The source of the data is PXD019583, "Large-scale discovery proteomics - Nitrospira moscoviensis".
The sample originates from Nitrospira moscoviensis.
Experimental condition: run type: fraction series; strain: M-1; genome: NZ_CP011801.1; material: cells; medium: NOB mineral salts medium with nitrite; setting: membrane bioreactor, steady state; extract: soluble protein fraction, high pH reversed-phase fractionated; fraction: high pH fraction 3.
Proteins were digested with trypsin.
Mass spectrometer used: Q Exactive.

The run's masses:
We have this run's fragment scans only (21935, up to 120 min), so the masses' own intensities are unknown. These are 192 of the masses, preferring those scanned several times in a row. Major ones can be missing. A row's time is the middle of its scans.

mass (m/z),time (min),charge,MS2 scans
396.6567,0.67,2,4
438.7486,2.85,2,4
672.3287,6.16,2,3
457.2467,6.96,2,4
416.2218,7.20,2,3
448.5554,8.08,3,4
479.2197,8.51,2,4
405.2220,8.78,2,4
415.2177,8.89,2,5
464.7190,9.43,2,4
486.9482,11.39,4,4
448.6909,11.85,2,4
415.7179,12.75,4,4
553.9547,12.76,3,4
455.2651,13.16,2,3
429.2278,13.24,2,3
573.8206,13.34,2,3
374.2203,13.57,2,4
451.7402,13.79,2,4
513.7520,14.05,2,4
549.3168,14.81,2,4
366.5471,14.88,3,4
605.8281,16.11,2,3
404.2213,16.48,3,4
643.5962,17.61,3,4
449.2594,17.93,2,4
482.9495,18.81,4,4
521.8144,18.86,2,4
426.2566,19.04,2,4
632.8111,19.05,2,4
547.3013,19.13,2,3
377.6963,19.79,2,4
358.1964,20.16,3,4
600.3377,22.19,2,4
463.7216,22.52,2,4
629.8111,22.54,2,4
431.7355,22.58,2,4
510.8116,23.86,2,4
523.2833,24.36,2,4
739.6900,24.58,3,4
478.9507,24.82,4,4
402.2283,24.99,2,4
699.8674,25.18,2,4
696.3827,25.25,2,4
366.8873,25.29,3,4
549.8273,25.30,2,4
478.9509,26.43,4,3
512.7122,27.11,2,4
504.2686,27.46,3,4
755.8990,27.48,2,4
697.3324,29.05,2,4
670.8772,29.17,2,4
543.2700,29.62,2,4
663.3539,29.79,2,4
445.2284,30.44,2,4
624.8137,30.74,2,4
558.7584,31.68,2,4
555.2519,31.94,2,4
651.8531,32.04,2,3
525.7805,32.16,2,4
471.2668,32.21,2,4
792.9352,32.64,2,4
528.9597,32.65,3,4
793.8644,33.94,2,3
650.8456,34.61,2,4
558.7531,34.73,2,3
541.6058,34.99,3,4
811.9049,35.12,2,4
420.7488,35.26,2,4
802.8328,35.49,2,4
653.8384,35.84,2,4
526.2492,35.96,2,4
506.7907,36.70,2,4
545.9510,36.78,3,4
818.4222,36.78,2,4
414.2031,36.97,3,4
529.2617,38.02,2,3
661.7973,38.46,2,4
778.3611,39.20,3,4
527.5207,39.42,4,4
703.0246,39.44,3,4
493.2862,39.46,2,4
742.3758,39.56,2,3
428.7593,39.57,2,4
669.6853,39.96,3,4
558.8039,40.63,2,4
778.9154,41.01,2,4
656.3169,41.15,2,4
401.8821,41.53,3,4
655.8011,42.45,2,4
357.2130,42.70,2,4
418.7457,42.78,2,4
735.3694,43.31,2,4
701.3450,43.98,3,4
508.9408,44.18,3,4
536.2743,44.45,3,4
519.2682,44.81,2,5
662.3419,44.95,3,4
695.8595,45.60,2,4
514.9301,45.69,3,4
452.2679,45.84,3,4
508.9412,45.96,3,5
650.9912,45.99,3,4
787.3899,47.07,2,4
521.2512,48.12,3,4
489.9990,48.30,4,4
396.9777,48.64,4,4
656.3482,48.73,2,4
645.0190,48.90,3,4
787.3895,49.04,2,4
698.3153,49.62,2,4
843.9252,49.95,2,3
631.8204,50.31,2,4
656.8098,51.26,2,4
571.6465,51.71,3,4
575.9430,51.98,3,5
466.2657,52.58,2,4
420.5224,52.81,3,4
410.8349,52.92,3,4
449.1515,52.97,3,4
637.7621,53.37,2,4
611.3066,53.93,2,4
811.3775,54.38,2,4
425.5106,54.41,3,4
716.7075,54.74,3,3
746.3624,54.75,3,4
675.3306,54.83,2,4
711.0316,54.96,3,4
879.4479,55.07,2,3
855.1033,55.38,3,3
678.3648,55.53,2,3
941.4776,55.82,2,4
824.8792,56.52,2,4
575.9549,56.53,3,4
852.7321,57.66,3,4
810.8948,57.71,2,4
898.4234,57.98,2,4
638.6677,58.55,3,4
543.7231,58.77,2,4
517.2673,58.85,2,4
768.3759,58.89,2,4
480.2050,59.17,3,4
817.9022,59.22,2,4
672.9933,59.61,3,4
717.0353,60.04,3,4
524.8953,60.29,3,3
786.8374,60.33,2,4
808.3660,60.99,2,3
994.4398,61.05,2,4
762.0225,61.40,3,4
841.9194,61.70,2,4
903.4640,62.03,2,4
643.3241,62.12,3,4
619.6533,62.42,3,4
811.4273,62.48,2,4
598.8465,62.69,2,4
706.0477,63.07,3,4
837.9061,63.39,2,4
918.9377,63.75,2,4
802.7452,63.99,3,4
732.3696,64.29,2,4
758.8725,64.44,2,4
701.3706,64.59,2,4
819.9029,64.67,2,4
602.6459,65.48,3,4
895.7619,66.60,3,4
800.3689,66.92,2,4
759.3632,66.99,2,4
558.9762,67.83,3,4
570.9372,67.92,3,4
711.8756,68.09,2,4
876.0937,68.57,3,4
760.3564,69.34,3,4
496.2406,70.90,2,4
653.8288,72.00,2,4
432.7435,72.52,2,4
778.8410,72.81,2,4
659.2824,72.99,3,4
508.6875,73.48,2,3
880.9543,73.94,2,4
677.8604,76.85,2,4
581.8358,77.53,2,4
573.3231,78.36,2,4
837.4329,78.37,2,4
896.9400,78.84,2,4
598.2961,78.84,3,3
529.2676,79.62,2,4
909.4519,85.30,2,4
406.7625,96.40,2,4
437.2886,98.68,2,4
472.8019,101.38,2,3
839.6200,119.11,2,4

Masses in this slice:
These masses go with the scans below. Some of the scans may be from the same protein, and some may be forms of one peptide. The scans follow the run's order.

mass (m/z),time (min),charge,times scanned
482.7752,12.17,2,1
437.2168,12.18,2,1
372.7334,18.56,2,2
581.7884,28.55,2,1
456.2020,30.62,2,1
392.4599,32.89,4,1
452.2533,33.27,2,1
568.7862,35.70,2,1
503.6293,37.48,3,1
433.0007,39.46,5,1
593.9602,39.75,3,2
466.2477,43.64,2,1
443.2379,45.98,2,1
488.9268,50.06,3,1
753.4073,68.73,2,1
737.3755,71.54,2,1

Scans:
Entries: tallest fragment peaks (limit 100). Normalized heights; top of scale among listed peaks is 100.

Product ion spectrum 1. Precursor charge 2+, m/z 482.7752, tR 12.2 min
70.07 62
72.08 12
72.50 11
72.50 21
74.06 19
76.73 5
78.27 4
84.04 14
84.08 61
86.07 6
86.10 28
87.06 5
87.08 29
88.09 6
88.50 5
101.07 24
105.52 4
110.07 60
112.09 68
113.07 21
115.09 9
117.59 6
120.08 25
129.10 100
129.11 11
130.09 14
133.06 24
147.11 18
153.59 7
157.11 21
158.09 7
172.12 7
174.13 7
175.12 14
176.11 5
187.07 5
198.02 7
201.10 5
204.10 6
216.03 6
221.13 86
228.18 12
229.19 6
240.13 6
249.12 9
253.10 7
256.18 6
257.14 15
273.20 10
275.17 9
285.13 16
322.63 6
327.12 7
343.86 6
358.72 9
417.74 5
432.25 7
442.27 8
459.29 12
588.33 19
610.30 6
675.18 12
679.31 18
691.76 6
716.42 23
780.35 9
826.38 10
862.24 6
Top candidate: TFKEALQK (prob. 99%)
From: Carbamoyl phosphate synthase large chain (carB, A0A0K2GFT3)
Interpreted peaks:
  147.11 y1
  275.17 y2
  459.29 y4
  588.33 y5
  716.42 y6
  358.72 y6²⁺
  432.25 y7²⁺
  249.12 b2
  129.10 y1-H2O
  130.09 y1-NH3
  442.27 y4-NH3
  74.06 a1
  221.13 a2
  84.04 imm E-H2O
  84.08 imm K-NH3
  86.10 imm L/I
  101.07 imm Q
  120.08 imm F

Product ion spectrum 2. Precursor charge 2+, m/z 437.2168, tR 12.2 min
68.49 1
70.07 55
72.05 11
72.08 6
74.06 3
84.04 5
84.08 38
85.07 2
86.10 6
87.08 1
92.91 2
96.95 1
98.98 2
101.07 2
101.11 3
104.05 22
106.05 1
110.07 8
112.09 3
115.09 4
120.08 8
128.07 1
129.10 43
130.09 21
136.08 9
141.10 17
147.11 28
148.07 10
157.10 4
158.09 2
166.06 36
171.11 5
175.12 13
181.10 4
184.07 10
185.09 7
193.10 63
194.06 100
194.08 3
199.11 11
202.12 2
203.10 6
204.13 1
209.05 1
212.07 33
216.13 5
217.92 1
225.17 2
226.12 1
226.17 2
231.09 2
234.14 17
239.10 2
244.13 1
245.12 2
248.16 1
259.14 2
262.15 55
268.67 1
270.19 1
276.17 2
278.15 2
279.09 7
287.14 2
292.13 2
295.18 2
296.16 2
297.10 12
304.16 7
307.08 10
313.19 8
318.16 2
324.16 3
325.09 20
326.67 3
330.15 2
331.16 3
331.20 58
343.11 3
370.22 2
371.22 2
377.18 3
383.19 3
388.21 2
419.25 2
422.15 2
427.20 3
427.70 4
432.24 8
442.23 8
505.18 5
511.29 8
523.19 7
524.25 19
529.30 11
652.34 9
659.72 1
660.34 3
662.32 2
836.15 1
Top candidate: unidentified

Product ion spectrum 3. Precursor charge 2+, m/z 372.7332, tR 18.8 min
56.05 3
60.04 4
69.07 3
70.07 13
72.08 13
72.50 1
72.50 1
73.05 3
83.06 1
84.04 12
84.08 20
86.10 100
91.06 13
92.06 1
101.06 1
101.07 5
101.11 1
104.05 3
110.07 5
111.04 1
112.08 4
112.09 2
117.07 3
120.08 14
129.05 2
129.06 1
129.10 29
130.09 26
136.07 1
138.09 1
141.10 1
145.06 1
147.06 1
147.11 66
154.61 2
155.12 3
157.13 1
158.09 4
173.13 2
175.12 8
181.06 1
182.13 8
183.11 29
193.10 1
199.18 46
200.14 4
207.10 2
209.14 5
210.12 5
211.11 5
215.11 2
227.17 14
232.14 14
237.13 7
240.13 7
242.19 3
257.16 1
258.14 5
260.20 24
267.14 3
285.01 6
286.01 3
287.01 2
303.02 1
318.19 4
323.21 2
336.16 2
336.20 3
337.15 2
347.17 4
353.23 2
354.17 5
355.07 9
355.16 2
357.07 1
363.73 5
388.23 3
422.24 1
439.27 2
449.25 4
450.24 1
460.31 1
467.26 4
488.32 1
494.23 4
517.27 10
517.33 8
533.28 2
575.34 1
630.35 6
Top candidate: QVGSILK (prob. 90%)
From: Putative Outer membrane protein, OmpA/MotB family (NITMOv2_0198, A0A0K2G6R5)
Interpreted peaks:
  147.11 y1
  260.20 y2
  460.31 y4
  517.33 y5
  129.10 y1-H2O
  130.09 y1-NH3
  242.19 y2-H2O
  210.12 b2-H2O
  211.11 b2-NH3
  267.14 b3-H2O
  354.17 b4-H2O
  355.16 b4-NH3
  467.26 b5-H2O
  101.07 a1
  200.14 a2
  257.16 a3
  363.73 p-H2O²⁺
  117.07 int. GS-CO
  145.06 int. GS
  199.18 int. IL-CO
  227.17 int. IL
  240.13 int. GSI-H2O
  258.14 int. GSI
  60.04 imm S
  72.08 imm V
  84.04 imm Q-NH3
  84.08 imm K-NH3
  86.10 imm L/I
  101.11 imm K

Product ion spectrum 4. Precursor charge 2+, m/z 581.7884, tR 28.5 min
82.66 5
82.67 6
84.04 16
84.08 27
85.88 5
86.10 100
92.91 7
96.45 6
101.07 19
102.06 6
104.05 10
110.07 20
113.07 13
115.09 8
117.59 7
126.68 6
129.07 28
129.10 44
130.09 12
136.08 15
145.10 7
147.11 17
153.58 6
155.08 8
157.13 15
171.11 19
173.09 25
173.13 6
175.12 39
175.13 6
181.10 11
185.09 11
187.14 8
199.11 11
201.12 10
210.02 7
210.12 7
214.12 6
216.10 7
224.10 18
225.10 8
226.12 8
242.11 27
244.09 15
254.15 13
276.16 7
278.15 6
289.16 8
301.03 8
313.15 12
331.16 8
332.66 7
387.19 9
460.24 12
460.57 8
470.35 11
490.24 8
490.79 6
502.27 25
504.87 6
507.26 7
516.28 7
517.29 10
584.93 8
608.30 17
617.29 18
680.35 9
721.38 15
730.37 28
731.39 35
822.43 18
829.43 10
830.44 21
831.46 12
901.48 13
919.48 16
Top candidate: GADPTLTTQMK (prob. 99%)
From: Carbamoyl phosphate synthase large chain (carB, A0A0K2GFT3)
Interpreted peaks:
  147.11 y1
  278.15 y2
  507.26 y4
  608.30 y5
  721.38 y6
  822.43 y7
  919.48 y8
  460.24 y8²⁺
  129.07 b2
  244.09 b3
  129.10 y1-H2O
  130.09 y1-NH3
  490.24 y4-NH3
  901.48 y8-H2O
  101.07 a2
  216.10 a3
  313.15 int. TTQ-H2O
  331.16 int. TTQ
  84.04 imm Q-NH3
  84.08 imm K-NH3
  86.10 imm L/I
  104.05 imm M

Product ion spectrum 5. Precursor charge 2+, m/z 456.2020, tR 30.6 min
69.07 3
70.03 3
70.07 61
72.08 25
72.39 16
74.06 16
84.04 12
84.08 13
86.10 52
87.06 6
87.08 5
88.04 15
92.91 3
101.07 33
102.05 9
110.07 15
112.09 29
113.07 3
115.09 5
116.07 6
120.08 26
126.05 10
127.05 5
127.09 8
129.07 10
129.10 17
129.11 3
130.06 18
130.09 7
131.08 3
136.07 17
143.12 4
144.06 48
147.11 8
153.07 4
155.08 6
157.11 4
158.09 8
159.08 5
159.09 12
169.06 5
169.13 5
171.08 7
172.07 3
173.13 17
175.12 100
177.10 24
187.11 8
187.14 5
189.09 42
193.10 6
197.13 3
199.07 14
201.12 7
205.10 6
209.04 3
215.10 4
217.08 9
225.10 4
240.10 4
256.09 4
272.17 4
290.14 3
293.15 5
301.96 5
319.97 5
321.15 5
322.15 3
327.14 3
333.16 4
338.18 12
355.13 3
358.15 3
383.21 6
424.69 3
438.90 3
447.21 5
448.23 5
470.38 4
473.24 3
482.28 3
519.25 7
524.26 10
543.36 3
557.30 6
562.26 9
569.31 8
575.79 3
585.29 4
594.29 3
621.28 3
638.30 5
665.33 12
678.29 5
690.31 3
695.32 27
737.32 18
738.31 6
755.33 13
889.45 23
Top candidate: DTGNWYR (prob. 99%)
From: Cell shape-determining protein MreC (NITMOv2_0869, A0A0K2G8W5)
Interpreted peaks:
  175.12 y1
  338.18 y2
  524.26 y3
  638.30 y4
  695.32 y5
  217.08 b2
  157.11 y1-H2O
  158.09 y1-NH3
  321.15 y2-NH3
  621.28 y4-NH3
  678.29 y5-NH3
  199.07 b2-H2O
  256.09 b3-H2O
  88.04 a1
  189.09 a2
  358.15 int. GNW
  74.06 imm T
  87.06 imm N
  112.09 imm R-NH3
  129.11 imm R
  136.07 imm Y
  159.09 imm W

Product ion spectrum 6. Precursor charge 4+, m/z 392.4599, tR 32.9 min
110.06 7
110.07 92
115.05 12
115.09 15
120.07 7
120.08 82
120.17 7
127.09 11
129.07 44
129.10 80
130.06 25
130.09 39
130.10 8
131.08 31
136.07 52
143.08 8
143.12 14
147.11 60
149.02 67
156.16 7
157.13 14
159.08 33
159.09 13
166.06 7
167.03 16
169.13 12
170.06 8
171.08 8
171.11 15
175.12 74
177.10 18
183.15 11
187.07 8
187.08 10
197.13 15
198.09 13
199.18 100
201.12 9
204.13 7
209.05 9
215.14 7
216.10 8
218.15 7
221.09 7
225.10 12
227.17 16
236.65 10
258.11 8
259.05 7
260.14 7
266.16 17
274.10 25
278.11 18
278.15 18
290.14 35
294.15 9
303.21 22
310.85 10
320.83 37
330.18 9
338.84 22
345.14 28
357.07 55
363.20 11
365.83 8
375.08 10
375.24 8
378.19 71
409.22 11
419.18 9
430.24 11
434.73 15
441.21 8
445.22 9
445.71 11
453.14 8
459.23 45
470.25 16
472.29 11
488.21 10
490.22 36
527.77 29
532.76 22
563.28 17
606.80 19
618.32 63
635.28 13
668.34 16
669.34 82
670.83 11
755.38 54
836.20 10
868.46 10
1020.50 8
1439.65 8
Top candidate: LIGASADAIHKAEDR (prob. 99%)
From: Carbamoyl phosphate synthase large chain (carB, A0A0K2GFT3)
Interpreted peaks:
  175.12 y1
  290.14 y2
  490.22 y4
  618.32 y5
  755.38 y6
  378.19 y6²⁺
  868.46 y7
  434.73 y7²⁺
  470.25 y8²⁺
  527.77 y9²⁺
  563.28 y10²⁺
  606.80 y11²⁺
  670.83 y13²⁺
  227.17 b2
  199.18 a2
  198.09 int. GAS-H2O
  216.10 int. GAS
  258.11 int. ADA
  274.10 int. SAD
  345.14 int. ASAD
  110.07 imm H

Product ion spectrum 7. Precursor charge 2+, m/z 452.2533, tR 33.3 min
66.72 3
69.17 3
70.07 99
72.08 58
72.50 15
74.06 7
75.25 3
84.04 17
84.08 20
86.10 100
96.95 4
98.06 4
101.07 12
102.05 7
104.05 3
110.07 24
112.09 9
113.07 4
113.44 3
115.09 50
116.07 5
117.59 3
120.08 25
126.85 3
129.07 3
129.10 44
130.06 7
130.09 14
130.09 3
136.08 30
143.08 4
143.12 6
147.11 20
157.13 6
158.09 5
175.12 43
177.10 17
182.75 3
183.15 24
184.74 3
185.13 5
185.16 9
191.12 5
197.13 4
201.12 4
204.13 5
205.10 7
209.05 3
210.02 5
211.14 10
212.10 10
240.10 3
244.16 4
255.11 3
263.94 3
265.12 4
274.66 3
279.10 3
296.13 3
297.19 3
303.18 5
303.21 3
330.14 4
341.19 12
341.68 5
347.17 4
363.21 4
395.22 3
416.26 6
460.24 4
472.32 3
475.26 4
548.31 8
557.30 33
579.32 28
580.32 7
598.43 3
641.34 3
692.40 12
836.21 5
Top candidate: GGPLYLQR (prob. 98%)
From: Right handed beta helix domain-containing protein (NITMOv2_0314, A0A0K2G816)
Interpreted peaks:
  175.12 y1
  303.18 y2
  416.26 y3
  579.32 y4
  692.40 y5
  212.10 b3
  158.09 y1-NH3
  70.07 imm P
  84.04 imm Q-NH3
  86.10 imm L/I
  101.07 imm Q
  112.09 imm R-NH3
  136.08 imm Y

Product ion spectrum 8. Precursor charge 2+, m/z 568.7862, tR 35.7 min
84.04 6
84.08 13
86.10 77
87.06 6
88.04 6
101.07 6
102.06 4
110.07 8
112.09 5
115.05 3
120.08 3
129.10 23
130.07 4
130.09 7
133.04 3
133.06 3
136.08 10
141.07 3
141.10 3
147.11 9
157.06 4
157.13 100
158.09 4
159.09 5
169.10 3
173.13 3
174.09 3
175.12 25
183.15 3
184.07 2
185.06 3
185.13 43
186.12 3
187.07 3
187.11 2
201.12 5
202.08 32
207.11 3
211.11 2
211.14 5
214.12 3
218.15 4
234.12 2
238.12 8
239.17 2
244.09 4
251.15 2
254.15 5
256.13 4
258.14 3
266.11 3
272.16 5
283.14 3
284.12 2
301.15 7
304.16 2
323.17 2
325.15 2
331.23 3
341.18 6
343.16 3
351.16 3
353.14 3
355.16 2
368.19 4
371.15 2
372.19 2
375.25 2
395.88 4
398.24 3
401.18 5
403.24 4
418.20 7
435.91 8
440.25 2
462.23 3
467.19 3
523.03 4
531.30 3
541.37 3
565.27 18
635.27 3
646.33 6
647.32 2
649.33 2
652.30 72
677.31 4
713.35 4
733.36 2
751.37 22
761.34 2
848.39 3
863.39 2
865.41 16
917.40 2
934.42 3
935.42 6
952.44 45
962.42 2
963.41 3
Top candidate: ALSNVSFNER (prob. 99%)
From: Type 2 DNA topoisomerase 6 subunit A (top6A, A0A0K2GCU4)
Interpreted peaks:
  175.12 y1
  304.16 y2
  418.20 y3
  565.27 y4
  652.30 y5
  751.37 y6
  865.41 y7
  952.44 y8
  185.13 b2
  158.09 y1-NH3
  401.18 y3-NH3
  635.27 y5-NH3
  733.36 y6-H2O
  848.39 y7-NH3
  935.42 y8-NH3
  254.15 b3-H2O
  368.19 b4-H2O
  157.13 a2
  169.10 int. VS-H2O
  173.13 int. LS-CO
  174.09 int. SN-CO
  184.07 int. SN-H2O
  186.12 int. NV-CO
  187.11 int. VS
  201.12 int. LS
  202.08 int. SN
  214.12 int. NV
  244.09 int. NE
  283.14 int. SNV-H2O
  301.15 int. SNV
  84.04 imm E-H2O
  86.10 imm L/I
  87.06 imm N
  102.06 imm E
  112.09 imm R-NH3
  120.08 imm F

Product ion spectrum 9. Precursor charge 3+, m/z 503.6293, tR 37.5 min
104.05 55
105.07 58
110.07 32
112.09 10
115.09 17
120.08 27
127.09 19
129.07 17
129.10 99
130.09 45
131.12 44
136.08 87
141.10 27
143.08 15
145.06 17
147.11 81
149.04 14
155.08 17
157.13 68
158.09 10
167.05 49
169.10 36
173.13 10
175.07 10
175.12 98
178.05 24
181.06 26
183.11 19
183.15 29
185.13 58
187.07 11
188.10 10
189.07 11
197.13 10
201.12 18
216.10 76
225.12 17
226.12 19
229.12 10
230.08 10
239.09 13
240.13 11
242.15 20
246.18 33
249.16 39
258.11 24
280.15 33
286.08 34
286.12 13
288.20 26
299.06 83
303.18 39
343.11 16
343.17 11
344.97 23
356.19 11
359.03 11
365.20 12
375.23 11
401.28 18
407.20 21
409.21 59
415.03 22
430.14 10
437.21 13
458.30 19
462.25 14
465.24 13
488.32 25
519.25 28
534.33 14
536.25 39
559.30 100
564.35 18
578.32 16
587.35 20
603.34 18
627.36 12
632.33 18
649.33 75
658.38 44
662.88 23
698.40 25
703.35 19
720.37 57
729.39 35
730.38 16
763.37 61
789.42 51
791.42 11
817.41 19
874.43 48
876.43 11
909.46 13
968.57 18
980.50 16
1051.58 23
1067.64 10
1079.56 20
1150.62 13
Top candidate: IAAGEVVERPAAVVK (prob. 90%)
From: DNA mismatch repair protein MutL (mutL, A0A0K2GGW3)
Interpreted peaks:
  147.11 y1
  246.18 y2
  173.13 y3²⁺
  968.57 y9
  1067.64 y10
  534.33 y10²⁺
  627.36 y12²⁺
  662.88 y13²⁺
  698.40 y14²⁺
  185.13 b2
  129.10 y1-H2O
  130.09 y1-NH3
  157.13 a2
  112.09 imm R-NH3
Probable second peptide in the scan: MGPALETMR, 2+, precursor 503.24. Ions: y1 175.12, b2 189.07, b3 286.12, y3 407.20, y4 536.25, y5 649.33, y6 720.37, y8 874.43

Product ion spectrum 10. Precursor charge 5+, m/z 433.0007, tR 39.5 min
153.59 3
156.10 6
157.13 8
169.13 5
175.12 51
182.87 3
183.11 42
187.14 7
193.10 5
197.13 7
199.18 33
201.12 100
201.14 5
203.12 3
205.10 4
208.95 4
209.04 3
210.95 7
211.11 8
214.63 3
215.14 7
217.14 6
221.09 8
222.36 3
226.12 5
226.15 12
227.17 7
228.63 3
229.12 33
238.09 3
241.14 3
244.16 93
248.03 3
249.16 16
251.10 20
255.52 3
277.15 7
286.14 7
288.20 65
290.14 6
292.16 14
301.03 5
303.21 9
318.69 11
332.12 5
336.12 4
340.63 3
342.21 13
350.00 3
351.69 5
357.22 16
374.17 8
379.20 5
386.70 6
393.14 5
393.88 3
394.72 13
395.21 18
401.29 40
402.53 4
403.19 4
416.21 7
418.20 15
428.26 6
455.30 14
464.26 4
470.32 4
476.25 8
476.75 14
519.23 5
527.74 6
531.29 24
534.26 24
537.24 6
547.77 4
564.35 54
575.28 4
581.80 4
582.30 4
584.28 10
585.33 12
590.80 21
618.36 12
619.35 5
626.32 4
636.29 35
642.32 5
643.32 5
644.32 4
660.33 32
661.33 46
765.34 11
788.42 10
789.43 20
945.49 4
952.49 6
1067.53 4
Top candidate: not identified

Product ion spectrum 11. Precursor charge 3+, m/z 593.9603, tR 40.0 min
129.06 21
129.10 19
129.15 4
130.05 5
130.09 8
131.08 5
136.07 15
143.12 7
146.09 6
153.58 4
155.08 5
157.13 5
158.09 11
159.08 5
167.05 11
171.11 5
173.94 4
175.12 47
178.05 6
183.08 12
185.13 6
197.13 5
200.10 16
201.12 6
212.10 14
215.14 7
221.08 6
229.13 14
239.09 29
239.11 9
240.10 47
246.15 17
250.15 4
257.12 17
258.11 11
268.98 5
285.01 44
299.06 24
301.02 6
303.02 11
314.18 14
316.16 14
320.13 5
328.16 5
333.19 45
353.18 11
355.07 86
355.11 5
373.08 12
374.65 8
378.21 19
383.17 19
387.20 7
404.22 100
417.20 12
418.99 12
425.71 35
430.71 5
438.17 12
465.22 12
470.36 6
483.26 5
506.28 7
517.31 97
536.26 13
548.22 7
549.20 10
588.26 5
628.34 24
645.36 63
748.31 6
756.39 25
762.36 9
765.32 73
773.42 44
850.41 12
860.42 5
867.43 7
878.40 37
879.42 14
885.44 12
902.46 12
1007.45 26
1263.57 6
Top candidate: AQQHANDLEQQLASAR (prob. 99%)
From: Putative Outer membrane protein, OmpA/MotB family (NITMOv2_0198, A0A0K2G6R5)
Interpreted peaks:
  175.12 y1
  246.15 y2
  333.19 y3
  404.22 y4
  517.31 y5
  645.36 y6
  773.42 y7
  902.46 y8
  200.10 b2
  328.16 b3
  465.22 b4
  536.26 b5
  765.32 b7
  383.17 b7²⁺
  878.40 b8
  1007.45 b9
  1263.57 b11
  158.09 y1-NH3
  229.13 y2-NH3
  316.16 y3-NH3
  387.20 y4-NH3
  250.15 y5-H2O²⁺
  628.34 y6-NH3
  314.18 y6-H2O²⁺
  756.39 y7-NH3
  378.21 y7-H2O²⁺
  885.44 y8-NH3
  183.08 b2-NH3
  374.65 b7-NH3²⁺
  850.41 a8
  131.08 int. AS-CO
  157.13 int. LA-CO
  159.08 int. AS
  185.13 int. LA
  240.10 int. EQ-H2O
  257.12 int. QQ
  258.11 int. EQ
  438.17 int. HAND

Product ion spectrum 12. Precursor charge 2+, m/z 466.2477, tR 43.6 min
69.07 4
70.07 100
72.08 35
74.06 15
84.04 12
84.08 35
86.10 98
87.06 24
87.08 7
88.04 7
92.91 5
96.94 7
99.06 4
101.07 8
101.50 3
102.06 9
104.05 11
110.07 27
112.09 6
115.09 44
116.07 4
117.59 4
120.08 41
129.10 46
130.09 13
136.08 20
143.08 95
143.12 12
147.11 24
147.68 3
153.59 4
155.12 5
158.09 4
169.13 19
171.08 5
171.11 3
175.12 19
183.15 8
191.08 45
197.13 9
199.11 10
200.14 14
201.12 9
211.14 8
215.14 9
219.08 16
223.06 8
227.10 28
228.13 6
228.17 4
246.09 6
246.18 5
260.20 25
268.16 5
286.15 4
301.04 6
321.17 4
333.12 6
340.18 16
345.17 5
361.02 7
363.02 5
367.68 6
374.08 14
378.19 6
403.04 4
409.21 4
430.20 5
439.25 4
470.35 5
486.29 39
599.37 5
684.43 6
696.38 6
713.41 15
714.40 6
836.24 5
Top candidate: SMNLPEIK (prob. 98%)
From: DNA mismatch repair protein MutL (mutL, A0A0K2GGW3)
Interpreted peaks:
  147.11 y1
  260.20 y2
  486.29 y4
  599.37 y5
  713.41 y6
  219.08 b2
  333.12 b3
  129.10 y1-H2O
  130.09 y1-NH3
  696.38 y6-NH3
  191.08 a2
  340.18 int. LPE
  70.07 imm P
  84.04 imm E-H2O
  84.08 imm K-NH3
  86.10 imm L/I
  87.06 imm N
  102.06 imm E
  104.05 imm M

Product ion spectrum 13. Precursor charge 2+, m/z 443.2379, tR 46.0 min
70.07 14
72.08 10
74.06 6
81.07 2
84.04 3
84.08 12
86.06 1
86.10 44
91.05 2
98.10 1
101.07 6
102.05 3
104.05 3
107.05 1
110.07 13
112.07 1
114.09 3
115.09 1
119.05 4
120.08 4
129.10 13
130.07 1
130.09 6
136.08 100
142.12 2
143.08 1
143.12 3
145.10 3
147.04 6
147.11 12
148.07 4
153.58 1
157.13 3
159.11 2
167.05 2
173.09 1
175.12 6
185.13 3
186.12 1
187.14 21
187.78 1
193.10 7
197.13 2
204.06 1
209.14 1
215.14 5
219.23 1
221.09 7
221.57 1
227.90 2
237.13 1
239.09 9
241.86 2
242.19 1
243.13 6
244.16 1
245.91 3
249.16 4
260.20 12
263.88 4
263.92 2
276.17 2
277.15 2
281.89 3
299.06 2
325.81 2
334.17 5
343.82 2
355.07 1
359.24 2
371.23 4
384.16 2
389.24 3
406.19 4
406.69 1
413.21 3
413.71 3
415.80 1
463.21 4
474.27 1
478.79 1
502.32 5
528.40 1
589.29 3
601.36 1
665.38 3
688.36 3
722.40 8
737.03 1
Top candidate: YGYLELK (prob. 99%)
From: Uncharacterized protein (NITMOv2_1129, A0A0K2G9E6)
Interpreted peaks:
  147.11 y1
  260.20 y2
  389.24 y3
  502.32 y4
  665.38 y5
  722.40 y6
  221.09 b2
  384.16 b3
  129.10 y1-H2O
  130.09 y1-NH3
  242.19 y2-H2O
  371.23 y3-H2O
  193.10 a2
  243.13 int. LE
  249.16 int. YL-CO
  277.15 int. YL
  334.17 int. GYL
  406.19 int. YLE
  463.21 int. GYLE
  84.04 imm E-H2O
  84.08 imm K-NH3
  86.10 imm L/I
  102.05 imm E
  136.08 imm Y
Probable second peptide in the scan: TITAIHVDDLAR, 3+, precursor 442.24. Ions: y1 175.12, b2 215.14, y3 359.24, y4 474.27, y5 589.29, y6 688.36

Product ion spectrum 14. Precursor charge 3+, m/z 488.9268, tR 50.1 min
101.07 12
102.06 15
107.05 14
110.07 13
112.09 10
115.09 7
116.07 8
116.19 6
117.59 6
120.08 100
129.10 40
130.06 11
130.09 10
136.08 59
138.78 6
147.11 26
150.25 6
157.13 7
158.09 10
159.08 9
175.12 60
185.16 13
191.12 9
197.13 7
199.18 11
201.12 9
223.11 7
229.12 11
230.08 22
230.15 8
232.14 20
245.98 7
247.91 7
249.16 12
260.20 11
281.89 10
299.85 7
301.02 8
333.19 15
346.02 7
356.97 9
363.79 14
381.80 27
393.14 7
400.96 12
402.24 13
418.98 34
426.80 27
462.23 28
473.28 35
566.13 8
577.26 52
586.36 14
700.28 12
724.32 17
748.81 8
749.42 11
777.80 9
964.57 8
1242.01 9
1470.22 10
Top candidate: TKVILDAFDESAR (prob. 99%)
From: Phosphoheptose isomerase (gmhA, A0A0K2GJ66)
Interpreted peaks:
  175.12 y1
  333.19 y3
  462.23 y4
  577.26 y5
  724.32 y6
  230.15 b2
  158.09 y1-NH3
  223.11 y4-NH3²⁺
  102.06 imm E
  112.09 imm R-NH3
  120.08 imm F

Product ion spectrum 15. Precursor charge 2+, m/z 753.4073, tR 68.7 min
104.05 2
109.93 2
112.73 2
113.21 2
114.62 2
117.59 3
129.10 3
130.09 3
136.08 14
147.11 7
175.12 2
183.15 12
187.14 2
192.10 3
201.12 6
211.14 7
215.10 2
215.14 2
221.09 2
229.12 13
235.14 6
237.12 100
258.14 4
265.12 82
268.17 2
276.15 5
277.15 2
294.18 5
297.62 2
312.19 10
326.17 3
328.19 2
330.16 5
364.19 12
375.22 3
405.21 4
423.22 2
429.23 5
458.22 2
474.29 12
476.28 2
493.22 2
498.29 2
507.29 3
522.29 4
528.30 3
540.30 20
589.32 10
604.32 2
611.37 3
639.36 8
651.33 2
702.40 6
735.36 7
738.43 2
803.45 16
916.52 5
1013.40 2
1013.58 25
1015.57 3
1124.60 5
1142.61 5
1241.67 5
Top candidate: TYVEPITLDVVEK (prob. 99%)
From: Carbamoyl phosphate synthase large chain (carB, A0A0K2GFT3)
Interpreted peaks:
  147.11 y1
  276.15 y2
  375.22 y3
  474.29 y4
  589.32 y5
  702.40 y6
  803.45 y7
  916.52 y8
  1013.58 y9
  507.29 y9²⁺
  1142.61 y10
  265.12 b2
  364.19 b3
  493.22 b4
  129.10 y1-H2O
  130.09 y1-NH3
  258.14 y2-H2O
  498.29 y9-H2O²⁺
  237.12 a2
  183.15 int. PI-CO
  187.14 int. IT-CO
  201.12 int. VE-CO
  211.14 int. PI
  215.10 int. DV
  215.14 int. IT
  229.12 int. VE
  294.18 int. PIT-H2O
  312.19 int. PIT
  326.17 int. VEP
  328.19 int. LDV
  330.16 int. TLD
  429.23 int. TLDV
  540.30 int. PITLD
  639.36 int. PITLDV
  136.08 imm Y

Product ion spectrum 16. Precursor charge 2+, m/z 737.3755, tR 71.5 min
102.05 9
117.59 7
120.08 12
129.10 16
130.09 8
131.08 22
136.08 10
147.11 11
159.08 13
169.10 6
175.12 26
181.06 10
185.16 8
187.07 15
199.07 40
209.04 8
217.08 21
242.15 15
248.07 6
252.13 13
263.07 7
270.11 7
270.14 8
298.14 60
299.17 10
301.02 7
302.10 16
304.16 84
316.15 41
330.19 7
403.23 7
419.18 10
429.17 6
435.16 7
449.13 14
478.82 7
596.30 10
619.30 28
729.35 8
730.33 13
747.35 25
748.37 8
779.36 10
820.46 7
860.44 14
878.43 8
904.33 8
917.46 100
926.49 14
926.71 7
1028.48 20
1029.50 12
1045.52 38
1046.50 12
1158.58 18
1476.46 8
Top candidate: ESVLQGIQSLDER (prob. 99%)
From: Putative Murein hydrolase EnvC (NITMOv2_3559, A0A0K2GG90)
Interpreted peaks:
  175.12 y1
  304.16 y2
  419.18 y3
  619.30 y5
  747.35 y6
  860.44 y7
  917.46 y8
  1045.52 y9
  217.08 b2
  316.15 b3
  729.35 y6-H2O
  730.33 y6-NH3
  1028.48 y9-NH3
  199.07 b2-H2O
  298.14 b3-H2O
  596.30 b6-H2O
  102.05 a1
  242.15 int. LQ
  299.17 int. LQG

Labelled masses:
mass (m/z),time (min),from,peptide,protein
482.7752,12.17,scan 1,TFKEALQK,carB
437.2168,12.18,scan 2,unlabelled,-
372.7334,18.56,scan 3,QVGSILK,"Putative Outer membrane protein, OmpA/MotB family (A0A0K2G6R5)"
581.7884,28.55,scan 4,GADPTLTTQMK,carB
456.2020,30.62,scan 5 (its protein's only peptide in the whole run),DTGNWYR,Cell shape-determining protein MreC (A0A0K2G8W5) (rests on one peptide)
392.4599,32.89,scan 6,LIGASADAIHKAEDR,carB
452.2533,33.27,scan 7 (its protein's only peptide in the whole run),GGPLYLQR,Right handed beta helix domain-containing protein (A0A0K2G816) (rests on one peptide)
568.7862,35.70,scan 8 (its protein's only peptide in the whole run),ALSNVSFNER,top6A (rests on one peptide)
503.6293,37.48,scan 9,IAAGEVVERPAAVVK,mutL
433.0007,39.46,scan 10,unlabelled,-
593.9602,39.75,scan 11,AQQHANDLEQQLASAR,"Putative Outer membrane protein, OmpA/MotB family (A0A0K2G6R5)"
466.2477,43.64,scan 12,SMNLPEIK,mutL
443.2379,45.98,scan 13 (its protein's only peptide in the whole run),YGYLELK,Uncharacterized protein (A0A0K2G9E6) (rests on one peptide)
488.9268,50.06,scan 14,TKVILDAFDESAR,gmhA
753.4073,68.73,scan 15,TYVEPITLDVVEK,carB
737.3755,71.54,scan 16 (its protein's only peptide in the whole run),ESVLQGIQSLDER,Putative Murein hydrolase EnvC (A0A0K2GG90) (rests on one peptide)

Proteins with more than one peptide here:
- Scans 1, 4, 6 and 15: 4 peptides of Carbamoyl phosphate synthase large chain (carB, A0A0K2GFT3). These scans cover residues 64-76, 115-129, 368-378 and 389-396 of its 1084 residues.
- Scans 3 and 11: 2 peptides of Putative Outer membrane protein, OmpA/MotB family (NITMOv2_0198, A0A0K2G6R5). These scans cover residues 123-138 and 325-331 of its 415 residues.
- Scans 9 and 12: 2 peptides of DNA mismatch repair protein MutL (mutL, A0A0K2GGW3). These scans cover residues 20-34 and 547-554 of its 593 residues.